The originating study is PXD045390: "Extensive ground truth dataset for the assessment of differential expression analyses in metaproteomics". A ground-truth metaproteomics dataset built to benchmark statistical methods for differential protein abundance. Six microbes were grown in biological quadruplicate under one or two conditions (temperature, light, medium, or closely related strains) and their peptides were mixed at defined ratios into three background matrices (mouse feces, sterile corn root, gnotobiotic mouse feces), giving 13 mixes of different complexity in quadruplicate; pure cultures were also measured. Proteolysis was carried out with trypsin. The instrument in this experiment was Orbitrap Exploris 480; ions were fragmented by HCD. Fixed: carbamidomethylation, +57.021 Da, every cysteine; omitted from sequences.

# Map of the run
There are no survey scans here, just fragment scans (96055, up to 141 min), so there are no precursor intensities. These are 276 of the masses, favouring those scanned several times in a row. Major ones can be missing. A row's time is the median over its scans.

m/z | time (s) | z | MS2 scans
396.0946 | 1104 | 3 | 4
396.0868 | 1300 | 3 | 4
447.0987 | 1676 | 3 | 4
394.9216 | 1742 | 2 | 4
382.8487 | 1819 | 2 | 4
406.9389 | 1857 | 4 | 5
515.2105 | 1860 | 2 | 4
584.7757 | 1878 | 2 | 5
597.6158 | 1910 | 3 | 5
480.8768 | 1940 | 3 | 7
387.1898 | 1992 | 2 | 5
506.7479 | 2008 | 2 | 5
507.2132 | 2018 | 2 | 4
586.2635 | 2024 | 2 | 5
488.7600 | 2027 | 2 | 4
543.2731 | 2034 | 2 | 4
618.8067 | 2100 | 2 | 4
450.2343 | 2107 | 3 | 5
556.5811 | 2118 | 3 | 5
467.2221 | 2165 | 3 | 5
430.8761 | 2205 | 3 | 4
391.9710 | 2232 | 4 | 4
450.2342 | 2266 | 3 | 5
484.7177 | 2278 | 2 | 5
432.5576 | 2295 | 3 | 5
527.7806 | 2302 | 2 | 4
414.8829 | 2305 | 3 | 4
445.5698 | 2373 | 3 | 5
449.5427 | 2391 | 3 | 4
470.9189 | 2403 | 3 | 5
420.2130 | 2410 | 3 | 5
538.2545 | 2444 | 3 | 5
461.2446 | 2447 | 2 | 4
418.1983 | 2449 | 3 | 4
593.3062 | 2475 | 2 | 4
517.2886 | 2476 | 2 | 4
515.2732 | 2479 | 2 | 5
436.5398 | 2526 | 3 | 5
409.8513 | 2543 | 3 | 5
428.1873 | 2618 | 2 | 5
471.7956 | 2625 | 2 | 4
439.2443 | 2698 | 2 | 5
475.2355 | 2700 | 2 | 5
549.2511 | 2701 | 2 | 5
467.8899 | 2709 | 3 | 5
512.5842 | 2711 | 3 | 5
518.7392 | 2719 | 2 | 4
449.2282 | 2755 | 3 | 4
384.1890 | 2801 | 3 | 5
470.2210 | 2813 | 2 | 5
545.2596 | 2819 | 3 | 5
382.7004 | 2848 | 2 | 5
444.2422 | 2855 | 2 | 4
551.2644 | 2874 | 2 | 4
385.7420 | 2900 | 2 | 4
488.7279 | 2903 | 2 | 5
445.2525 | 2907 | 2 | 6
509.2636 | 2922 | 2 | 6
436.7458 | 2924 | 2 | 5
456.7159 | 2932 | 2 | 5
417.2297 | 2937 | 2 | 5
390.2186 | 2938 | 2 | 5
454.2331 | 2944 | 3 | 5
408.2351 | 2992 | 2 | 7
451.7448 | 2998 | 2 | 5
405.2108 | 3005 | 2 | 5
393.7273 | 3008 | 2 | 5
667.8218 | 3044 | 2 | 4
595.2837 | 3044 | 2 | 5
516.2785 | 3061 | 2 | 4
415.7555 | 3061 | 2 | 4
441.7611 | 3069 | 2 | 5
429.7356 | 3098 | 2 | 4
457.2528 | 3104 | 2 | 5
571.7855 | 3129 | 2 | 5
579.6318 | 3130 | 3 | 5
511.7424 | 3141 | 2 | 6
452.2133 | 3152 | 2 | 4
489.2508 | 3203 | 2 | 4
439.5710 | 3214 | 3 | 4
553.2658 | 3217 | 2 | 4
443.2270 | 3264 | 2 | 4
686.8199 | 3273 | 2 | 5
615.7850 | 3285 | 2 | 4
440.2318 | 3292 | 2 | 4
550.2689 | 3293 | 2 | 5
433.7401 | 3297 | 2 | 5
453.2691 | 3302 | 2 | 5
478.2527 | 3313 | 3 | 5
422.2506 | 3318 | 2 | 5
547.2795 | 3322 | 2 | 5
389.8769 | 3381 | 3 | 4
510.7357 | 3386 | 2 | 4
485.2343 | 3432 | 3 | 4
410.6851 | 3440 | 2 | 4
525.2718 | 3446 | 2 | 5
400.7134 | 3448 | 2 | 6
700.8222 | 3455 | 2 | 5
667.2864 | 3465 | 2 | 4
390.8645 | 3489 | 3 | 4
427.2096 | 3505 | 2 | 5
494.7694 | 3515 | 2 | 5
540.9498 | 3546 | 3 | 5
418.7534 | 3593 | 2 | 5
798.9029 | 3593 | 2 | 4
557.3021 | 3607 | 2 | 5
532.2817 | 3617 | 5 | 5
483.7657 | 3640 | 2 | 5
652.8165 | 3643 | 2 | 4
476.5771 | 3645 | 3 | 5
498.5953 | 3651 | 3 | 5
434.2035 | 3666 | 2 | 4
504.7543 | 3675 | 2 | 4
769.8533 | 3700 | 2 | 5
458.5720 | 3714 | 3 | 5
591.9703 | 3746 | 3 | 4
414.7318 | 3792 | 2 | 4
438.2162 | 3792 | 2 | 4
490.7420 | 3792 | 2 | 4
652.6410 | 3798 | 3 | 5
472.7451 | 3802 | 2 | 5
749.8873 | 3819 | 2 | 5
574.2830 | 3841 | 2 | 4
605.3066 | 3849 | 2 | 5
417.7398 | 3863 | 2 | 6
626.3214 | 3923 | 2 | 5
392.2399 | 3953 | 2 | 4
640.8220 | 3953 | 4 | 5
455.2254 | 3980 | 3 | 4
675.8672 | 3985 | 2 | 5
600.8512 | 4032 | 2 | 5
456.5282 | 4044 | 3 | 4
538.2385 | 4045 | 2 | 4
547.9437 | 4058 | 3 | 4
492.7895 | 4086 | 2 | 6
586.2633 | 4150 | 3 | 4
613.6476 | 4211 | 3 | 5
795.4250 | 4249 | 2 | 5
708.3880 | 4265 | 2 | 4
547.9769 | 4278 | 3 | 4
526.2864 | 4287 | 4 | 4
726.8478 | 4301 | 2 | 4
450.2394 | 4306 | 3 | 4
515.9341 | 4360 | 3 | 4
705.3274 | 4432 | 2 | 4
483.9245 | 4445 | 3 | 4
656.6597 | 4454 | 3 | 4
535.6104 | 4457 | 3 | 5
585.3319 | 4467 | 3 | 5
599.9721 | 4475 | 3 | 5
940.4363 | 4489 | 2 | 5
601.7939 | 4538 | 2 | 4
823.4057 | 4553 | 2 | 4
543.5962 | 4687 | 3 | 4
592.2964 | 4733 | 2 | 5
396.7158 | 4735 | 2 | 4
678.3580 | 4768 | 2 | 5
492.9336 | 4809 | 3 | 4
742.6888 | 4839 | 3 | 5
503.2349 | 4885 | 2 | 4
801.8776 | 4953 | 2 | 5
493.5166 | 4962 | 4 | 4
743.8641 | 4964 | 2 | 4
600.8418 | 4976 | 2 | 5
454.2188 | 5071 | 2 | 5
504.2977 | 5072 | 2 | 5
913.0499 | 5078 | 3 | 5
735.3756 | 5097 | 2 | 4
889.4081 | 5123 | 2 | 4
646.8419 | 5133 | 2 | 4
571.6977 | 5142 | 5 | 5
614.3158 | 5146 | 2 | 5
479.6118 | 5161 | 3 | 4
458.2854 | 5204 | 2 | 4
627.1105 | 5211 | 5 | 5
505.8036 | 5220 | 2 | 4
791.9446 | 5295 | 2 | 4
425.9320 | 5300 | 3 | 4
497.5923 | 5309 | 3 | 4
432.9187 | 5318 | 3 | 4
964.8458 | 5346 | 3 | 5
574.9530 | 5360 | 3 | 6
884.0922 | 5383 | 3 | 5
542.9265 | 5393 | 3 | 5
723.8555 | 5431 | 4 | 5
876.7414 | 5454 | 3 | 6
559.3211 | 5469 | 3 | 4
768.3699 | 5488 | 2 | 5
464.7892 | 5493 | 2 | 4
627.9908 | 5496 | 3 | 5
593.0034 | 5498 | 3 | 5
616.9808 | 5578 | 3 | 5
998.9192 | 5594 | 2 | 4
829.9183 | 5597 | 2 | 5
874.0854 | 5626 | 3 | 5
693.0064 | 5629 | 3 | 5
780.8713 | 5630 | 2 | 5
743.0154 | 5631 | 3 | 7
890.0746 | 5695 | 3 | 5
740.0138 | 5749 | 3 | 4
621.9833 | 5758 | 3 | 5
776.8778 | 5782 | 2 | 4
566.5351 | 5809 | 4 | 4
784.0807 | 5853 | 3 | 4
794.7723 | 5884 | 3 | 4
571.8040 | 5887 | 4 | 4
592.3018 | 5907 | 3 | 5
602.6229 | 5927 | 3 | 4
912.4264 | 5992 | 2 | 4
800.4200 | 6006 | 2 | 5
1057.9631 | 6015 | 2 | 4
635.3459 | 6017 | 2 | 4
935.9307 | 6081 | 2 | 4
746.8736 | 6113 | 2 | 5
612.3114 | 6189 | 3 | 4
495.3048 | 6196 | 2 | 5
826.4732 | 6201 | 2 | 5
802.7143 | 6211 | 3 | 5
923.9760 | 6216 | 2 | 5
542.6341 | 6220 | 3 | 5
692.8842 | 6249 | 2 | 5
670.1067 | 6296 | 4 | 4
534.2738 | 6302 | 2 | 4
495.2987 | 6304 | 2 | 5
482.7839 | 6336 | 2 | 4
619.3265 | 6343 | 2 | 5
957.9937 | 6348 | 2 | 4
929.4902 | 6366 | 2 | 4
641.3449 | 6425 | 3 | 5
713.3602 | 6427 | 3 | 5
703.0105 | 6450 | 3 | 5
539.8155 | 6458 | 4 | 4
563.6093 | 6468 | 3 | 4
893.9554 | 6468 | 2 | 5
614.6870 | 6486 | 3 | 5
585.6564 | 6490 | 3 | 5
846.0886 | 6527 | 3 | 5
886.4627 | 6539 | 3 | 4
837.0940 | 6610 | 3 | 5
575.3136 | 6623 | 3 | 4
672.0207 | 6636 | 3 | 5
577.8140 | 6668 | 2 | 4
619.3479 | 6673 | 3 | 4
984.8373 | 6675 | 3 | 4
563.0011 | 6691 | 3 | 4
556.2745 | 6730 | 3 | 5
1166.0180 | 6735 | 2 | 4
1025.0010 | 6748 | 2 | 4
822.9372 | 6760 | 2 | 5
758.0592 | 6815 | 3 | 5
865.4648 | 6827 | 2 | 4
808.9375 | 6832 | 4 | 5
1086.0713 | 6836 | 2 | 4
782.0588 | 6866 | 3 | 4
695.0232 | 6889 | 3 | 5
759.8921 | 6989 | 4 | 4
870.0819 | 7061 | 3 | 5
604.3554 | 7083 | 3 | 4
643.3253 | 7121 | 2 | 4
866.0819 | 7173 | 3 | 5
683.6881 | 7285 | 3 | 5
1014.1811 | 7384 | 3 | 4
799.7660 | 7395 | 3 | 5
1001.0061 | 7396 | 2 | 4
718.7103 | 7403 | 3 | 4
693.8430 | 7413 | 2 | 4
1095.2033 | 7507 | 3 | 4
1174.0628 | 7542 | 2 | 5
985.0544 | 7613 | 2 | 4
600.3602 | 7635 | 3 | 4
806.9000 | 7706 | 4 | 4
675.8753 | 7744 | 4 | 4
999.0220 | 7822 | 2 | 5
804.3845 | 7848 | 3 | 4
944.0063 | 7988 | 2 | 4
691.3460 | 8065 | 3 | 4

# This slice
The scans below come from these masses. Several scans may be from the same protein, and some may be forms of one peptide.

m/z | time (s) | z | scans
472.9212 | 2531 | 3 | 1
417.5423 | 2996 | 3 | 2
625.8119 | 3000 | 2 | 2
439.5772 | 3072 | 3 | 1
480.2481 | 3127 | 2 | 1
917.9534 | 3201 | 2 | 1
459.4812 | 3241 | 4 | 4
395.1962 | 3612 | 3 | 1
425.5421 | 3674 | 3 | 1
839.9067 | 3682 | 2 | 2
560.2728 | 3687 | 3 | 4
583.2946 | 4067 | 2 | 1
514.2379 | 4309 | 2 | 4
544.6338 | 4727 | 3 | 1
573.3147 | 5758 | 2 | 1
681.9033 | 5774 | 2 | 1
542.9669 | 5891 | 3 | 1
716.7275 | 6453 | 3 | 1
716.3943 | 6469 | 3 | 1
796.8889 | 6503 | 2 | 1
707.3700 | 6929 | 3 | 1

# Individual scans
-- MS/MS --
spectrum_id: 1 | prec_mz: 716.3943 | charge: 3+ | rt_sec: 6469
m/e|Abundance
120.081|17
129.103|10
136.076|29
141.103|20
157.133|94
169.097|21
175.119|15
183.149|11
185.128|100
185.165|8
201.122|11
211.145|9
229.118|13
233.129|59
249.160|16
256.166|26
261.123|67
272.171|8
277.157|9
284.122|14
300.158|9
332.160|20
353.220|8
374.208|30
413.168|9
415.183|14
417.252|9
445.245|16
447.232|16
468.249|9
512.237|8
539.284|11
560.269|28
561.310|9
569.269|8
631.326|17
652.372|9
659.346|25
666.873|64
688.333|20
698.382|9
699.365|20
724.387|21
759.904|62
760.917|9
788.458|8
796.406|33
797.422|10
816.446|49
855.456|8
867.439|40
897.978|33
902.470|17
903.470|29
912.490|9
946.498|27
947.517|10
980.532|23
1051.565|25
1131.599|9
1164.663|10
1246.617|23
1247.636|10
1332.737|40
Proposed sequence: AIAPYIADPALAIAHGENALR - 80% / AIAPYIADPALALAHGENALR - 20%
What each peak is (top candidate): 185.13 [b2], 157.13 [a2], 261.12 [int PY], 666.87 [y13 2+], 759.90 [y15 2+], 233.13 [int PY-CO], 816.45 [y16 2+], 1332.74 [y13], 867.44 [y8], 796.41 [y7], 897.98 [y17 2+], 374.21 [int PYI], 136.08 [immonium Y], 560.27 [int PYIAD], 946.50 [y18 2+], 256.17 [b3], 659.35 [y6], 1051.57 [y10], 980.53 [y9], 724.39 [y14 2+], 169.10 [int AP], 141.10 [int AP-CO], 332.16 [int APY], 445.25 [int IAPY], 249.16 [int YI-CO], 175.12 [y1], 284.12 [int ADP], 797.42 [b8-H2O], 912.49 [b9], 277.16 [int YI], 353.22 [b4]
Another precursor seems to contribute: ALDDIDNLLTGNR, 2+, precursor 715.37. Ions: 300.16 [b3], 415.18 [b4], 447.23 [y4], 902.47 [y8]

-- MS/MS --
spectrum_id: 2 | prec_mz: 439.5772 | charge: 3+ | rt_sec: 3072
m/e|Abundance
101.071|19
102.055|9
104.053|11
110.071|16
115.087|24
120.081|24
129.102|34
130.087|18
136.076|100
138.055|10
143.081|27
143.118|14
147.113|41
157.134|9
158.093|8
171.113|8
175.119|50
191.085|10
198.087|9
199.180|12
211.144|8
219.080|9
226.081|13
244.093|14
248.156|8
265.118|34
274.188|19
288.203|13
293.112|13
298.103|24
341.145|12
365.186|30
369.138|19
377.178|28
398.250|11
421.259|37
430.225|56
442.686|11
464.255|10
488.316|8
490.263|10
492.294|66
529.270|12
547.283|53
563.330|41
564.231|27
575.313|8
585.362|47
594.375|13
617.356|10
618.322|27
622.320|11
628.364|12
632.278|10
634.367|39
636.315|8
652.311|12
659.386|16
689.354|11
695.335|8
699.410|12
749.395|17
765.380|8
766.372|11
Proposed sequence: LKTDVAAAGLSDR - 99%
What each peak is: 547.28 [y5], 175.12 [y1], 377.18 [y3], 618.32 [y6], 699.41 [b7], 628.36 [b6], 529.27 [y5-H2O], 689.35 [y7], 490.26 [y4], 158.09 [y1-NH3]
Another precursor seems to contribute: QDAAAFVR, 2+, precursor 439.23. Ions: 244.09 [b2], 274.19 [y2], 421.26 [y3], 492.29 [y4], 563.33 [y5], 634.37 [y6], 749.40 [y7]

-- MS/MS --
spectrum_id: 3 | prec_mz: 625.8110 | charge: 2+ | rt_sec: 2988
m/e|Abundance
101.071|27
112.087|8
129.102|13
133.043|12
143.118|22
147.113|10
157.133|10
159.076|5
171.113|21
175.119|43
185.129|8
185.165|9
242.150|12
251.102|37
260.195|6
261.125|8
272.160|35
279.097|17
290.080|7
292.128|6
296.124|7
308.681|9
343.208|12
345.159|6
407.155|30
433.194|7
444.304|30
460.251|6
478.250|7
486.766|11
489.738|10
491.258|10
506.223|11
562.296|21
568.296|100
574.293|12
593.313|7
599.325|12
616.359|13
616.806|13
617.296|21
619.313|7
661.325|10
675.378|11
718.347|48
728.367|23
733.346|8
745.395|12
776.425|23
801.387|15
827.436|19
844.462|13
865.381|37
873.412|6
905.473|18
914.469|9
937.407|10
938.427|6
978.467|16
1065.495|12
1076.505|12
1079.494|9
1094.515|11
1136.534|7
Proposed sequence: DYQVEGDLRR - 99%
What each peak is: 568.30 [y9 2+], 175.12 [y1], 251.10 [a2], 407.16 [b3], 444.30 [y3], 101.07 [immonium Q], 728.37 [y6-NH3], 617.30 [p-NH3 2+], 827.44 [y7-NH3], 279.10 [b2], 616.81 [p-H2O 2+], 844.46 [y7], 1076.51 [b9], 599.33 [y5-NH3], 745.40 [y6], 486.77 [y8 2+], 506.22 [b4], 308.68 [y5 2+], 112.09 [immonium R-NH3], 478.25 [y8-NH3 2+], 292.13 [int YQ]

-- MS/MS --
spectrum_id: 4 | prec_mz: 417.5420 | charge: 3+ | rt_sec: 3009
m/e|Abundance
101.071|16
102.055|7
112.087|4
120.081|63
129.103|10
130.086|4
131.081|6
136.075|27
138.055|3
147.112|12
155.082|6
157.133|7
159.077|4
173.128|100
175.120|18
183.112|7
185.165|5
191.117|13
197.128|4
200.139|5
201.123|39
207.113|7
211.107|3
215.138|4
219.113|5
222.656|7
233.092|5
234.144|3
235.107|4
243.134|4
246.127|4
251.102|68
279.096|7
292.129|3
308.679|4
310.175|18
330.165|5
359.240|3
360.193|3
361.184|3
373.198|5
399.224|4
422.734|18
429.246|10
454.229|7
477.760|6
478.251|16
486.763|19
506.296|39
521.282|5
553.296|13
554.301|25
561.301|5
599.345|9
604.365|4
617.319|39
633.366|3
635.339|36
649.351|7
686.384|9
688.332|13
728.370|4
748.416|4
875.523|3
Same neutral mass as scan 3, in a different charge state and at about the same time. Recurring here: that scan's b2, y1, y5 2+ and y8 2+.
Proposed sequence: DYQVEGDLRR - 99%
What each peak is: 251.10 [a2], 136.08 [immonium Y], 486.76 [y8 2+], 422.73 [y7 2+], 175.12 [y1], 101.07 [immonium Q], 478.25 [y8-NH3 2+], 222.66 [y3 2+], 102.06 [immonium E], 279.10 [b2], 477.76 [y8-H2O 2+], 373.20 [y6 2+], 112.09 [immonium R-NH3], 728.37 [y6-NH3], 308.68 [y5 2+]
Another precursor seems to contribute: SLEPVYK, 2+, precursor 418.23. Ions: 147.11 [y1], 201.12 [b2], 310.18 [y2], 330.17 [b3], 506.30 [y4], 635.34 [y5], 748.42 [y6]

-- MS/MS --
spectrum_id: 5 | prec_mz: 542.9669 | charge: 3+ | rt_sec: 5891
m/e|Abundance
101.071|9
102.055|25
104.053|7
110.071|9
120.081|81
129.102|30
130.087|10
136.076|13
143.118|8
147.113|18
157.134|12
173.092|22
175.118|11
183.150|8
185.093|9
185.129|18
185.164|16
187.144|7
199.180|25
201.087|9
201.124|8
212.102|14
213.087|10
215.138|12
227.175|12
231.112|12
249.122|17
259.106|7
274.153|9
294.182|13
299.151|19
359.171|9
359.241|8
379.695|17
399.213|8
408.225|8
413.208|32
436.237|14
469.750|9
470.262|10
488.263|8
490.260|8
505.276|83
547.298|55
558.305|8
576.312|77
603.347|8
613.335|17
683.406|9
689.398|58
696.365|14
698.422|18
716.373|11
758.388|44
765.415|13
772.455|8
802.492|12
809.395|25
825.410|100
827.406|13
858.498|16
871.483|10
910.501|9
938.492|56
Proposed sequence: PDIRDVEIIAPNFK - 80% / PDLRDVEIIAPNFK - 20%
What each peak is (top candidate): 825.41 [b7], 505.28 [y4], 120.08 [immonium F], 576.31 [y5], 689.40 [y6], 938.49 [b8], 413.21 [b7 2+], 129.10 [y1-H2O], 199.18 [int II-CO], 102.06 [immonium E], 299.15 [b5 2+], 185.13 [int IA], 147.11 [y1], 696.37 [b6], 212.10 [int PN], 294.18 [y2], 765.42 [y13 2+], 157.13 [int IA-CO], 227.18 [int II], 213.09 [b2], 130.09 [y1-NH3], 469.75 [b8 2+], 910.50 [a8], 185.09 [a2], 359.17 [int PNF], 408.23 [y3]

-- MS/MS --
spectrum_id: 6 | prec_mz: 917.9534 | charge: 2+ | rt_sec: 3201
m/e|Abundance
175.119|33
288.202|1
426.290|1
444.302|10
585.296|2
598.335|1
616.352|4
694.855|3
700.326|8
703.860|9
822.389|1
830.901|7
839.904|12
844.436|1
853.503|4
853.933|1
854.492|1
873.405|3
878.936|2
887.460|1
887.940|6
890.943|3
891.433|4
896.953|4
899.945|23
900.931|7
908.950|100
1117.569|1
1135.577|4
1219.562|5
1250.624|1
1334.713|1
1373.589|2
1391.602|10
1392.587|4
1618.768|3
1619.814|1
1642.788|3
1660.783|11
Against scan 3, this peptide measures about 584.28 Da heavier. Recurring here: scan 3's y1 and y3. Shifted by that mass: scan 3's b9 to 1660.78 (b14 here).
Proposed sequence: EAIDRDYQVEGDLRR - 90%
What each peak is: 908.95 [p-H2O 2+], 175.12 [y1], 1660.78 [b14], 1391.60 [b12], 444.30 [y3], 703.86 [y11 2+], 700.33 [b6], 830.90 [b14 2+], 1219.56 [b10], 1135.58 [y9], 616.35 [y5], 1642.79 [b14-H2O], 694.86 [y11-H2O 2+], 585.30 [b5], 1373.59 [b12-H2O], 426.29 [y3-H2O], 844.44 [y14-H2O 2+], 1250.62 [y10], 822.39 [b14-NH3 2+], 598.34 [y5-H2O], 1117.57 [y9-H2O]

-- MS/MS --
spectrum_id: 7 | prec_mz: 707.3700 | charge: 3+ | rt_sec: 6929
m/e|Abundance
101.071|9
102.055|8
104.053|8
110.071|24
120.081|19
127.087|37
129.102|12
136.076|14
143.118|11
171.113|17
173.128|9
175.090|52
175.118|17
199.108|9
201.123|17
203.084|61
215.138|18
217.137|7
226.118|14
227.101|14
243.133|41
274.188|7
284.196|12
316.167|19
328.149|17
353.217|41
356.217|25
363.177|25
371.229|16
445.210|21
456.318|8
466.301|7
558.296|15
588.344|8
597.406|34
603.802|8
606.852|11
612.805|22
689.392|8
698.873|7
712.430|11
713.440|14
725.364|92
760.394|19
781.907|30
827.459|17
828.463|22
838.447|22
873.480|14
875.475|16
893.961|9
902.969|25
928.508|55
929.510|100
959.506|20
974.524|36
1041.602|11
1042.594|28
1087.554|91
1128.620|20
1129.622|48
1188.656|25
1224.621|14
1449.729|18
Proposed sequence: AMIELLPQHPDWTAVVSGR - 99%
What each peak is: 725.36 [y13 2+], 1087.55 [y10], 203.08 [b2], 175.09 [a2], 243.13 [int IE], 781.91 [y14 2+], 363.18 [int PQH], 356.22 [int IEL], 902.97 [y16 2+], 110.07 [immonium H], 838.45 [y15 2+], 612.81 [y11 2+], 445.21 [b4], 959.51 [y17 2+], 316.17 [b3], 1449.73 [y13], 215.14 [int IE-CO], 175.12 [y1], 875.48 [y8], 558.30 [b5], 226.12 [int PQ], 1224.62 [y11], 893.96 [y16-H2O 2+], 101.07 [immonium Q], 603.80 [y11-H2O 2+], 102.06 [immonium E], 104.05 [immonium M], 689.39 [y7], 588.34 [y6]
Another precursor seems to contribute: LGLSITDDPLIVR, 2+, precursor 706.41. Ions: 171.11 [b2], 274.19 [y2], 284.20 [b3], 371.23 [b4], 597.41 [y5], 712.43 [y6], 827.46 [y7], 928.51 [y8], 1128.62 [y10]

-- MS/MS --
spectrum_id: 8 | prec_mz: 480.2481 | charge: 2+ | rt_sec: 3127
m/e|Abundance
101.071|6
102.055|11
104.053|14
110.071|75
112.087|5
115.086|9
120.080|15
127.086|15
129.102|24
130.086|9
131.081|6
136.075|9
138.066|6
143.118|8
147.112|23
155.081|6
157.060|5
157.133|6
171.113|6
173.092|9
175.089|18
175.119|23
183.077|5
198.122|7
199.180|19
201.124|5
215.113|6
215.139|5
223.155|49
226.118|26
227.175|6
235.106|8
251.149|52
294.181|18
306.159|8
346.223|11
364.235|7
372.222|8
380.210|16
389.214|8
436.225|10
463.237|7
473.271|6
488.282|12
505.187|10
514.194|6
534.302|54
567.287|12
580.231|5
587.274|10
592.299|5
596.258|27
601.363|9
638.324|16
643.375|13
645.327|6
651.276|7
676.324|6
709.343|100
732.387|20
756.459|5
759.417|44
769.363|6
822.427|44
Proposed sequence: HLIGCFGR - 99%
What each peak is: 709.34 [y6], 110.07 [immonium H], 251.15 [b2], 223.16 [a2], 822.43 [y7], 596.26 [y5], 175.12 [y1], 199.18 [int LI-CO], 120.08 [immonium F], 346.22 [b3-H2O], 143.12 [int IG-CO], 364.24 [b3], 227.18 [int LI], 215.11 [y2-NH3], 171.11 [int IG], 112.09 [immonium R-NH3]
Another precursor seems to contribute: SDLGITPQK, 2+, precursor 479.76. Ions: 147.11 [y1], 372.22 [y3], 473.27 [y4], 643.38 [y6], 756.46 [y7]

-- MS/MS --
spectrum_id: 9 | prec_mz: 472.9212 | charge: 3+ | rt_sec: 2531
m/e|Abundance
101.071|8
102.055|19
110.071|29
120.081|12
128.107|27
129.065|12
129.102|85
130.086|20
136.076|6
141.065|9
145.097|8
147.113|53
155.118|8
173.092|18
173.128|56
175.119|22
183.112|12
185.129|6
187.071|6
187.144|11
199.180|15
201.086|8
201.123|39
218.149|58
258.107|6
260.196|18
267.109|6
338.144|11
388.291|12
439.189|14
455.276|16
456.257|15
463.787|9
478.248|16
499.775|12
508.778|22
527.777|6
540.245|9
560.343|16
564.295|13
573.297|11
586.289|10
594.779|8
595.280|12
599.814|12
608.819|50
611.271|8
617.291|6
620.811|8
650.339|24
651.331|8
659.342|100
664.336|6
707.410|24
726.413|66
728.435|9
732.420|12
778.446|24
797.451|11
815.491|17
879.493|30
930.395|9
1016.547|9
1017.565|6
Proposed sequence: VTAEHTAFGDKLK - 99%
What each peak is: 659.34 [y12 2+], 129.10 [y1-H2O], 173.13 [a2], 147.11 [y1], 608.82 [y11 2+], 201.12 [b2], 879.49 [y8], 110.07 [immonium H], 650.34 [y12-H2O 2+], 707.41 [y6], 778.45 [y7], 508.78 [y9 2+], 130.09 [y1-NH3], 102.06 [immonium E], 173.09 [int TA], 260.20 [y2], 560.34 [y5], 564.30 [y10-H2O 2+], 120.08 [immonium F], 499.78 [y9-H2O 2+], 599.81 [y11-H2O 2+], 388.29 [y3], 183.11 [b2-H2O], 573.30 [y10 2+], 338.14 [int AEH], 1016.55 [y9], 145.10 [int TA-CO], 201.09 [int AE], 267.11 [int EH]

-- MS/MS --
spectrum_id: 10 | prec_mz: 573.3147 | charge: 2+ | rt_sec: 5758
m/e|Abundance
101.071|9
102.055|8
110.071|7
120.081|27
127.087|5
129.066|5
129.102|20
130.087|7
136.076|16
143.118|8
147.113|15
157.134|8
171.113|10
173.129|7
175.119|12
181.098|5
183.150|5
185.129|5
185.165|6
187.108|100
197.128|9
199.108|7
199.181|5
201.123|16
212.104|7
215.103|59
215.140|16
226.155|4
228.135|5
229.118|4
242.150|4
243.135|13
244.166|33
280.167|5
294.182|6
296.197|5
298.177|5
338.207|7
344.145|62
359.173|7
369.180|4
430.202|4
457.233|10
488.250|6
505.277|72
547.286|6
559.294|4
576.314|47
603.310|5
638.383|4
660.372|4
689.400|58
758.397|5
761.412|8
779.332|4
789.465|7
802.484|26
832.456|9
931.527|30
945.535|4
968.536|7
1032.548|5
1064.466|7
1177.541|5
Proposed sequence: DVEIIAPNFK - 98%
What each peak is: 187.11 [a2], 505.28 [y4], 344.15 [b3], 215.10 [b2], 689.40 [y6], 576.31 [y5], 931.53 [y8], 120.08 [immonium F], 802.48 [y7], 129.10 [y1-H2O], 201.12 [int VE-CO], 215.14 [int EI-CO], 147.11 [y1], 243.14 [int EI], 457.23 [b4], 102.06 [immonium E], 157.13 [int IA-CO], 359.17 [int PNF], 130.09 [y1-NH3], 212.10 [int PN], 488.25 [y4-NH3], 294.18 [y2], 185.13 [int IA], 229.12 [int VE], 559.29 [y5-NH3]

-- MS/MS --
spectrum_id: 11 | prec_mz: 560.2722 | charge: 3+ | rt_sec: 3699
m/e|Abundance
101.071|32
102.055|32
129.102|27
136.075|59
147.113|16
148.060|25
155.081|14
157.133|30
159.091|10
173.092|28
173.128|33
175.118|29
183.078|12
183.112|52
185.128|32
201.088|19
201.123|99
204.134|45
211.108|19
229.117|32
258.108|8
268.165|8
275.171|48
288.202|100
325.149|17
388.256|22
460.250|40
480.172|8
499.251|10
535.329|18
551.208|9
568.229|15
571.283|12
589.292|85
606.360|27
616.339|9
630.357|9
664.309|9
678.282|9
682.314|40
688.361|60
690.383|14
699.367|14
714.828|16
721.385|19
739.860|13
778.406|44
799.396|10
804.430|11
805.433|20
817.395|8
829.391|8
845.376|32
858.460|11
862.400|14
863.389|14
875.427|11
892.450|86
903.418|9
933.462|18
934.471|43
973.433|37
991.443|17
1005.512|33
Relative to scan 6, the neutral mass is about 156.10 Da lighter. Shared peaks include scan 6's y1. Shifted by that mass: scan 6's y3 to 288.20 (y2 here), y5 to 460.25 (y4 here).
Proposed sequence: EAIDRDYQVEGDLR - 99%
What each peak is: 288.20 [y2], 589.29 [y5], 688.36 [y6], 136.08 [immonium Y], 460.25 [y4], 682.31 [b6-H2O], 973.43 [b8-H2O], 845.38 [b7-H2O], 101.07 [immonium Q], 102.06 [a1], 175.12 [y1], 173.09 [a2], 201.09 [b2], 991.44 [b8], 863.39 [b7], 739.86 [y12 2+], 571.28 [y5-H2O], 183.08 [b2-H2O], 799.40 [y7-NH3]
Another precursor seems to contribute: EVNGDAFIAGK, 2+, precursor 560.78. Ions: 147.11 [y1], 204.13 [y2], 229.12 [b2], 275.17 [y3], 388.26 [y4], 606.36 [y6], 721.39 [y7], 778.41 [y8], 892.45 [y9]

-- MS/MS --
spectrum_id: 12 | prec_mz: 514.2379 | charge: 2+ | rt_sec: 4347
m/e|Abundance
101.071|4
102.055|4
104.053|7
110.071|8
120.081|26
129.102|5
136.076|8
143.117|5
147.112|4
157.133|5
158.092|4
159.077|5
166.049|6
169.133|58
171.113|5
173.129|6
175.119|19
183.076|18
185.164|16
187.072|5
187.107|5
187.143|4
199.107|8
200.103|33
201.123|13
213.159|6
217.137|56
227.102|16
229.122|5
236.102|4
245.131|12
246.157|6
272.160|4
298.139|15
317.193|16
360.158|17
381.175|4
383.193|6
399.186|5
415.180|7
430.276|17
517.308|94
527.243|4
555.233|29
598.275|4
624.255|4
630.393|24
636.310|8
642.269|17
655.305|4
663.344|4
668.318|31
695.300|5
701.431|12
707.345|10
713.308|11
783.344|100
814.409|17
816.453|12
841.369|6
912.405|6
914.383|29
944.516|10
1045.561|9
Proposed sequence: LMDLGCYR - 90% / LMDIGCYR - 10%
What each peak is (top candidate): 783.34 [y6], 217.14 [a2], 668.32 [y5], 555.23 [y4], 914.38 [y7], 175.12 [y1], 360.16 [b3], 245.13 [b2], 136.08 [immonium Y], 104.05 [immonium M], 158.09 [y1-NH3]
Another precursor seems to contribute: AQPEATGADAISLAAR, 3+, precursor 514.60. Ions: 200.10 [b2], 246.16 [y2], 317.19 [y3], 430.28 [y4], 517.31 [y5], 630.39 [y6], 655.31 [b7], 701.43 [y7], 816.45 [y8], 841.37 [b9], 912.41 [b10], 944.52 [y10], 1045.56 [y11]

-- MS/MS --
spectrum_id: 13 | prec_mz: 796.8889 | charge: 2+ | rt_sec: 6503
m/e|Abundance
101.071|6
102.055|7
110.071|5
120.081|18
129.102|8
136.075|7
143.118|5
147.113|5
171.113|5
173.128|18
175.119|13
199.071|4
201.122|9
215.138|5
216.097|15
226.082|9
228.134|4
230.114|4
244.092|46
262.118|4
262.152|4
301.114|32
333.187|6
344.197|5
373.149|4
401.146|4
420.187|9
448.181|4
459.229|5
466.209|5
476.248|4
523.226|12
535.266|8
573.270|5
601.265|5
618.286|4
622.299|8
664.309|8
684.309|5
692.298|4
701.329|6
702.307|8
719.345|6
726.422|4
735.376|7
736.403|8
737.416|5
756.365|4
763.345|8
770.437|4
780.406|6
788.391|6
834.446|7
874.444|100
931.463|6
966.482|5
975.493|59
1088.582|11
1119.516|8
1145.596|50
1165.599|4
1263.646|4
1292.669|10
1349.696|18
Proposed sequence: NEGFGLTPLEAMASR - 99%
What each peak is: 874.44 [y8], 975.49 [y9], 1145.60 [y11], 244.09 [b2], 301.11 [b3], 1349.70 [y13], 120.08 [immonium F], 216.10 [a2], 175.12 [y1], 1088.58 [y10], 1292.67 [y12], 226.08 [b2-H2O], 420.19 [a4], 535.27 [y5], 702.31 [b7-NH3], 664.31 [y6], 102.06 [immonium E], 701.33 [b7-H2O], 333.19 [y3], 601.27 [b6-NH3], 143.12 [int GL-CO], 171.11 [int GL], 215.14 [int LT], 448.18 [b4], 262.15 [y2], 618.29 [b6], 262.12 [int GFG]

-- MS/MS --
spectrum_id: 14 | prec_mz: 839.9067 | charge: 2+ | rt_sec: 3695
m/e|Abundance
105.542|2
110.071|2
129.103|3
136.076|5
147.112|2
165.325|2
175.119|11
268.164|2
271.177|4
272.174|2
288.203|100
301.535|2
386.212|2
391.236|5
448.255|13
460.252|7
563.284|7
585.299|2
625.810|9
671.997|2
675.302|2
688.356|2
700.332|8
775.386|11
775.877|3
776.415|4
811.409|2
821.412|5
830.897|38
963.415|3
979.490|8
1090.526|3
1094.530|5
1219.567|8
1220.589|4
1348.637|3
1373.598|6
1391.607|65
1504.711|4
Same neutral mass as scan 11, at another charge and at about the same time. Shared peaks include scan 11's y1, y2, y4 and y6.
Proposed sequence: EAIDRDYQVEGDLR - 99%
What each peak is: 288.20 [y2], 1391.61 [b12], 830.90 [p-H2O 2+], 175.12 [y1], 775.39 [y13 2+], 625.81 [y10 2+], 1219.57 [b10], 979.49 [y8], 700.33 [b6], 460.25 [y4], 1373.60 [b12-H2O], 1094.53 [y9], 136.08 [immonium Y], 271.18 [y2-NH3], 1504.71 [b13], 1348.64 [y11-NH3], 1090.53 [b9], 585.30 [b5], 688.36 [y6]

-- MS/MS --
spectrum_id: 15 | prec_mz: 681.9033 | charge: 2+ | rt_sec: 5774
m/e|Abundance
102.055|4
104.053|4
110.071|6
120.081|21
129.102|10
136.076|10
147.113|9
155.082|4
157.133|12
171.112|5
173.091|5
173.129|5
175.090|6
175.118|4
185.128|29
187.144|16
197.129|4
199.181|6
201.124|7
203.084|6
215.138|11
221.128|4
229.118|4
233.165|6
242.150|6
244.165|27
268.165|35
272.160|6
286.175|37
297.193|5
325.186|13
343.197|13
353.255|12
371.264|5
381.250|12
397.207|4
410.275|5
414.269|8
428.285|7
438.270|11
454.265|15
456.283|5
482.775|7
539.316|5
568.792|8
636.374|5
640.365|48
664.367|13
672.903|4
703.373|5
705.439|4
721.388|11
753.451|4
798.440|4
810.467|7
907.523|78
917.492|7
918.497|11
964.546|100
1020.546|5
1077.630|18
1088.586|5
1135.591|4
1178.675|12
Proposed sequence: IATLGPGLPEGLPK - 99%
What each peak is: 964.55 [y10], 907.52 [y9], 640.37 [y6], 286.18 [b3], 268.17 [b3-H2O], 185.13 [b2], 244.17 [y2], 1077.63 [y11], 187.14 [int TL-CO], 454.27 [y9 2+], 343.20 [int ATLG], 325.19 [int LGPG], 1178.68 [y12], 157.13 [a2], 381.25 [b4-H2O], 215.14 [int TL], 438.27 [b5-H2O], 129.10 [y1-H2O], 147.11 [y1], 414.27 [y4], 428.29 [a5], 482.78 [y10 2+], 810.47 [y8], 272.16 [int TLG], 456.28 [b5], 171.11 [int LG], 173.09 [int AT], 539.32 [y11 2+], 672.90 [p-H2O 2+], 397.21 [int GLPE], 753.45 [y7], 102.06 [immonium E], 197.13 [int TL-H2O], 155.08 [int GP]

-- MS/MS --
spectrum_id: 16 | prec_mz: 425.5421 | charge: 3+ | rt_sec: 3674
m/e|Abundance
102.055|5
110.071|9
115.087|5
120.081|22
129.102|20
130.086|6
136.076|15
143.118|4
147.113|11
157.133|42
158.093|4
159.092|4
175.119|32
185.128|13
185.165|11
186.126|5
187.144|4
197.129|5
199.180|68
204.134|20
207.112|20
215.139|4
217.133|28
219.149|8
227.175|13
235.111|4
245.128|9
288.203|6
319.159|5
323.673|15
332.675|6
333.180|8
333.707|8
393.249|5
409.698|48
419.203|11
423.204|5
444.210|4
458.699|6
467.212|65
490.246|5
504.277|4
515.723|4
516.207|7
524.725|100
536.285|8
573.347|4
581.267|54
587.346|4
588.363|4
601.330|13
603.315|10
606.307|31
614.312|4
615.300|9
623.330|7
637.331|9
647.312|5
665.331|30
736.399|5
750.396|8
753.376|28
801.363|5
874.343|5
Proposed sequence: TGNPM[+15.9949]NGIDALR - 90%
What each peak is: 175.12 [y1], 245.13 [a3], 288.20 [y2], 801.36 [b8], 158.09 [y1-NH3], 587.35 [y5]

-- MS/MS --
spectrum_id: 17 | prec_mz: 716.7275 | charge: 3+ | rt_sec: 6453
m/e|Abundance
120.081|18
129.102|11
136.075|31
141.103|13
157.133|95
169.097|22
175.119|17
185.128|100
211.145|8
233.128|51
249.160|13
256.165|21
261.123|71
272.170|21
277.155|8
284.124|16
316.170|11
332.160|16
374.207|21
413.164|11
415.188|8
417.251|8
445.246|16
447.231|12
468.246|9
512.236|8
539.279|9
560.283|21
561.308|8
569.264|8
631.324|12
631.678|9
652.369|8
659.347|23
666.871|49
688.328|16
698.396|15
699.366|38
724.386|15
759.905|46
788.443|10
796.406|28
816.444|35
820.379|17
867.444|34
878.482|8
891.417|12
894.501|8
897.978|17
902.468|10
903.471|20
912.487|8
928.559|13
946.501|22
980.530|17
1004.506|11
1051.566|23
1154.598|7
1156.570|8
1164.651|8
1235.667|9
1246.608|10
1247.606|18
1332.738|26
Proposed sequence: AIAPYIADPALAIAHGENALR at M+1 - 50% / AIAPYIADPALALAHGENALR at M+1 - 50%
What each peak is (top candidate): 185.13 [b2], 157.13 [a2], 261.12 [int PY], 233.13 [int PY-CO], 666.87 [y13 2+], 759.91 [y15 2+], 816.44 [y16 2+], 867.44 [y8], 136.08 [immonium Y], 796.41 [y7], 1332.74 [y13], 659.35 [y6], 1051.57 [y10], 169.10 [int AP], 946.50 [y18 2+], 256.17 [b3], 374.21 [int PYI], 980.53 [y9], 175.12 [y1], 897.98 [y17 2+], 332.16 [int APY], 445.25 [int IAPY], 284.12 [int ADP], 724.39 [y14 2+], 249.16 [int YI-CO], 141.10 [int AP-CO], 277.16 [int YI], 1164.65 [y11], 912.49 [b9]

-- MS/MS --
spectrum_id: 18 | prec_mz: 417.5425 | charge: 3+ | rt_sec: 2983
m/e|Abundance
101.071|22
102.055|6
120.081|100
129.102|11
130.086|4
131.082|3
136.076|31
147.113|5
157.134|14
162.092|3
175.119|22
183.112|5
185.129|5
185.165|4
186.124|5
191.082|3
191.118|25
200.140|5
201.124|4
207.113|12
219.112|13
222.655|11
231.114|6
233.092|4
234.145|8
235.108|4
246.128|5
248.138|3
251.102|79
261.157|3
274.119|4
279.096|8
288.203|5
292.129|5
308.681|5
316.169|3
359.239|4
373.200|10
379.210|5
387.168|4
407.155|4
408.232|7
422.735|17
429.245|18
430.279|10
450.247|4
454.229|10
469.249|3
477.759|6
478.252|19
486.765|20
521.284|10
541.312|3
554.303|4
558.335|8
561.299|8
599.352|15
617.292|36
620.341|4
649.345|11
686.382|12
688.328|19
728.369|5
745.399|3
Same precursor as scan 4 and at about the same time. Shared peaks include scan 4's b2, y1, y3 2+, y5 2+, y6 2+, y7 2+ and y8 2+.
Proposed sequence: DYQVEGDLRR - 99%
What each peak is: 251.10 [a2], 136.08 [immonium Y], 101.07 [immonium Q], 175.12 [y1], 486.77 [y8 2+], 478.25 [y8-NH3 2+], 422.74 [y7 2+], 222.66 [y3 2+], 373.20 [y6 2+], 279.10 [b2], 477.76 [y8-H2O 2+], 102.06 [immonium E], 728.37 [y6-NH3], 308.68 [y5 2+], 407.16 [b3], 745.40 [y6]

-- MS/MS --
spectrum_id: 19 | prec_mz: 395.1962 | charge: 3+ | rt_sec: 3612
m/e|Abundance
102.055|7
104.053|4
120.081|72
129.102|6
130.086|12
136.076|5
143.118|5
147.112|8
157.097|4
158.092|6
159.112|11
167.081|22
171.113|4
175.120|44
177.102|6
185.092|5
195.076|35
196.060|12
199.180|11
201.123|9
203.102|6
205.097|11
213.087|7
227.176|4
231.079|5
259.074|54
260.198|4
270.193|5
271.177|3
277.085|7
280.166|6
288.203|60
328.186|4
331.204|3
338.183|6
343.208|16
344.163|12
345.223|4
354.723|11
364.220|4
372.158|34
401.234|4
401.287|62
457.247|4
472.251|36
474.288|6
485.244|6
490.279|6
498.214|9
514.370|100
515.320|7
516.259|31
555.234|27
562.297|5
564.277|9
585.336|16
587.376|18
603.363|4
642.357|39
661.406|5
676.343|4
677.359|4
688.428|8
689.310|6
Against scan 12, this peptide measures about 156.11 Da heavier. Recurring here: scan 12's y1 and y4. Moved by the same mass: scan 12's b2 to 401.23 (b3 here), b3 to 516.26 (b4 here).
Proposed sequence: RLMDLGCYR - 90% / RLMDIGCYR - 10%
What each peak is (top candidate): 175.12 [y1], 516.26 [b4], 555.23 [y4], 201.12 [b3 2+], 498.21 [y3], 338.18 [y2], 158.09 [y1-NH3], 270.19 [b2], 136.08 [immonium Y], 104.05 [immonium M], 401.23 [b3]

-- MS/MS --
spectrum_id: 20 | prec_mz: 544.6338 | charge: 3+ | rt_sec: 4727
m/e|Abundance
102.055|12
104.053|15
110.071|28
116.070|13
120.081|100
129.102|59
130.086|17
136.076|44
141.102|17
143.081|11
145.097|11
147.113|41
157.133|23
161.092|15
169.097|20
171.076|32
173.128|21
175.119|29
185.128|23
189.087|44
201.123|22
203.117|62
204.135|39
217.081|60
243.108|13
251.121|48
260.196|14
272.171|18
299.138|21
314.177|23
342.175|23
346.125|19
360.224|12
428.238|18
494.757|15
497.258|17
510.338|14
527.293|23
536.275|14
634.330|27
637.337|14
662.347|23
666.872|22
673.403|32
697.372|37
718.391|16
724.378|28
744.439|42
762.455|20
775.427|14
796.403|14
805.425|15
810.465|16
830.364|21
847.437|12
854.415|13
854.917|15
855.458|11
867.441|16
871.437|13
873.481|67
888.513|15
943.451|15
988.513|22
Proposed sequence: IADPALAIAHGENALR - 35% / IADPALALAHGENALR - 35% / anything else - 30%
What each peak is (top candidate): 175.12 [y1], 110.07 [immonium H], 157.13 [a2], 185.13 [b2], 666.87 [y13 2+], 867.44 [y8], 637.34 [b13 2+], 796.40 [y7], 102.06 [immonium E]

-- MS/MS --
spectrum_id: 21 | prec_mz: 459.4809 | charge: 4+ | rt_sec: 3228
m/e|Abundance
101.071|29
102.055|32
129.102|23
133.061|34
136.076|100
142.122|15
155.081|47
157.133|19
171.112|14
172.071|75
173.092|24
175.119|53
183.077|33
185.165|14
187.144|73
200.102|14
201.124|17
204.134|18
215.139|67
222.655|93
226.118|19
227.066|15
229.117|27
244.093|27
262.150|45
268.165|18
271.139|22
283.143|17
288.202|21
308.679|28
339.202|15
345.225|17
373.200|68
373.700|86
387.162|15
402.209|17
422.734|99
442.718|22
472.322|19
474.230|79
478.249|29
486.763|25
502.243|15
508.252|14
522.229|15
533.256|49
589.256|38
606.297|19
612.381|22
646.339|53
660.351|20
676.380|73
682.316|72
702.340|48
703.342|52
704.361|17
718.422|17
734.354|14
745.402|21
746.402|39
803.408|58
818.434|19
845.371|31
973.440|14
Relative to scan 3, this peptide measures about 584.29 Da heavier. Recurring here: scan 3's y1, y5 2+ and y8 2+.
Proposed sequence: EAIDRDYQVEGDLRR - 90%
What each peak is: 136.08 [immonium Y], 422.73 [y7 2+], 222.66 [y3 2+], 682.32 [b6-H2O], 373.20 [y6 2+], 175.12 [y1], 183.08 [b2-H2O], 102.06 [a1], 845.37 [b7-H2O], 478.25 [y8-NH3 2+], 101.07 [immonium Q], 308.68 [y5 2+], 486.76 [y8 2+], 173.09 [a2], 387.16 [int DRD], 973.44 [b8-H2O]
Another precursor seems to contribute: GNVLDVDGK, 2+, precursor 458.74. Ions: 172.07 [b2], 204.13 [y2], 271.14 [b3], 533.26 [y5], 646.34 [y6], 745.40 [y7]

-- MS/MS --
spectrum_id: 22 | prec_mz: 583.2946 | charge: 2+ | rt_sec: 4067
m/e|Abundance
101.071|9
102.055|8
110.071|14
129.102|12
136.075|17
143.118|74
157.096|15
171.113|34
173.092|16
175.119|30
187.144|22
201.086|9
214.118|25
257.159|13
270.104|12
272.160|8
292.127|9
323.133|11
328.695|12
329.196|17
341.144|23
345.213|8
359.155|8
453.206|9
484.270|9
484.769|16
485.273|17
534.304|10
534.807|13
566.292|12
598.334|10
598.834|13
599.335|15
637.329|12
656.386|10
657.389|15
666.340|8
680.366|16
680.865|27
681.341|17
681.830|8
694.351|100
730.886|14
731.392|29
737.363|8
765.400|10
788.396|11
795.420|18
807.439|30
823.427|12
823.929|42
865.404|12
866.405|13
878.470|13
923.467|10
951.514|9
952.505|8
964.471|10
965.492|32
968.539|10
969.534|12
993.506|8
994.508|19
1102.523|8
Proposed sequence: EASAIGAIYDR - 99%
What each peak is: 694.35 [y6], 175.12 [y1], 807.44 [y7], 341.14 [b4-H2O], 136.08 [immonium Y], 173.09 [a2], 878.47 [y8], 637.33 [y5], 270.10 [b3-H2O], 566.29 [y4], 201.09 [b2], 453.21 [y3], 102.06 [a1], 359.16 [b4], 272.16 [int SAI]

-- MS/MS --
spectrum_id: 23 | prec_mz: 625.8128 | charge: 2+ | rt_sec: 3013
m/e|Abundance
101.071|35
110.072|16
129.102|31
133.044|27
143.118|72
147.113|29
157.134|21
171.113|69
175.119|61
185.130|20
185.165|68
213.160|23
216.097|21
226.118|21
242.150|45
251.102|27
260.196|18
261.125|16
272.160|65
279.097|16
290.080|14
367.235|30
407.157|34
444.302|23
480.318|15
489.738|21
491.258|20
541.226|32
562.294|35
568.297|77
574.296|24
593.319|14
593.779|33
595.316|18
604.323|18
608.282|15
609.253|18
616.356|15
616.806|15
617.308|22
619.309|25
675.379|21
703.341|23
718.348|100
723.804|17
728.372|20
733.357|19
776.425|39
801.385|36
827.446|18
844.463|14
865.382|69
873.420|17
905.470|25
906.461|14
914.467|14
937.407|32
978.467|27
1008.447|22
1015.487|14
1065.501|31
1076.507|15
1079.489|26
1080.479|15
Same precursor as scan 3 and at about the same time. Shared peaks include that scan's b2, b3, b9, y1, y3, y7 and y9 2+.
Proposed sequence: DYQVEGDLRR - 80% / IACETLATTNR at M+1 - 10%
What each peak is (top candidate): 568.30 [y9 2+], 175.12 [y1], 101.07 [immonium Q], 407.16 [b3], 251.10 [a2], 444.30 [y3], 617.31 [p-H2O 2+ 13C], 728.37 [y6-NH3], 827.45 [y7-NH3], 279.10 [b2], 616.36 [y5], 1076.51 [b9], 616.81 [p-H2O 2+], 844.46 [y7]
Another precursor seems to contribute: TGIIM[+15.9949]GSGGPSTR, 2+, precursor 625.31. Ions: 272.16 [b3], 574.30 [y6], 718.35 [y8], 733.36 [b8], 865.38 [y9], 978.47 [y10]

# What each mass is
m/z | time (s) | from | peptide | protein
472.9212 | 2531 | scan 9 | VTAEHTAFGDKLK | lpcC
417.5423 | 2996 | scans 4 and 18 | DYQVEGDLRR | rpsM
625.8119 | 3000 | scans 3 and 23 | DYQVEGDLRR | rpsM
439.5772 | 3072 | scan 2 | LKTDVAAAGLSDR | lpcC
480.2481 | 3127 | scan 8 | HLIGCFGR | lpcC
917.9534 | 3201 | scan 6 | EAIDRDYQVEGDLRR | rpsM
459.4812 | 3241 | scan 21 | EAIDRDYQVEGDLRR | rpsM
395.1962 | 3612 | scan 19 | RLMDLGCYR | rpsM
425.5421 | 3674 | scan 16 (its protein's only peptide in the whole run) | TGNPM[+15.9949]NGIDALR | LuxR family transcriptional regulator (A0A179BBF2) (rests on one peptide)
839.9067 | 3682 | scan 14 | EAIDRDYQVEGDLR | rpsM
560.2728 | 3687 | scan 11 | EAIDRDYQVEGDLR | rpsM
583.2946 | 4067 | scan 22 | EASAIGAIYDR | lpcC
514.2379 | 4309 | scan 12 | LMDLGCYR | rpsM
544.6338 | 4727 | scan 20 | IADPALAIAHGENALR (only a guess) | lpcC, if the peptide is right
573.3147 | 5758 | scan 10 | DVEIIAPNFK | lpcC
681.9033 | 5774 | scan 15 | IATLGPGLPEGLPK | lpcC
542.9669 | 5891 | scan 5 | PDIRDVEIIAPNFK (I or L uncertain) | lpcC
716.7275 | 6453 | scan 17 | AIAPYIADPALAIAHGENALR at M+1 (I or L uncertain) | lpcC
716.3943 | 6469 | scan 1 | AIAPYIADPALAIAHGENALR (I or L uncertain) | lpcC
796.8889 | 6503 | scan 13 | NEGFGLTPLEAMASR | lpcC
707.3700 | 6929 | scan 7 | AMIELLPQHPDWTAVVSGR | lpcC

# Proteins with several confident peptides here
- Scans 1, 2, 5, 7, 8, 9, 10, 13, 15, 17 and 22: 10 peptides of Lipopolysaccharide core biosynthesis protein (lpcC, Q1MDR6, Rhizobium johnstonii). These scans cover residues 2-15, 39-52, 167-174, 187-229, 255-269, 304-324 and 335-345 of its 352 residues. Scan 20 may belong here too.
- Scans 3, 4, 6, 11, 12, 14, 18, 19 and 21: 5 peptides of Small ribosomal subunit protein uS13 (rpsM, Q1MIB9, Rhizobium johnstonii). These scans cover residues 58-72 and 80-88 of its 122 residues. Scan 23 may belong here too.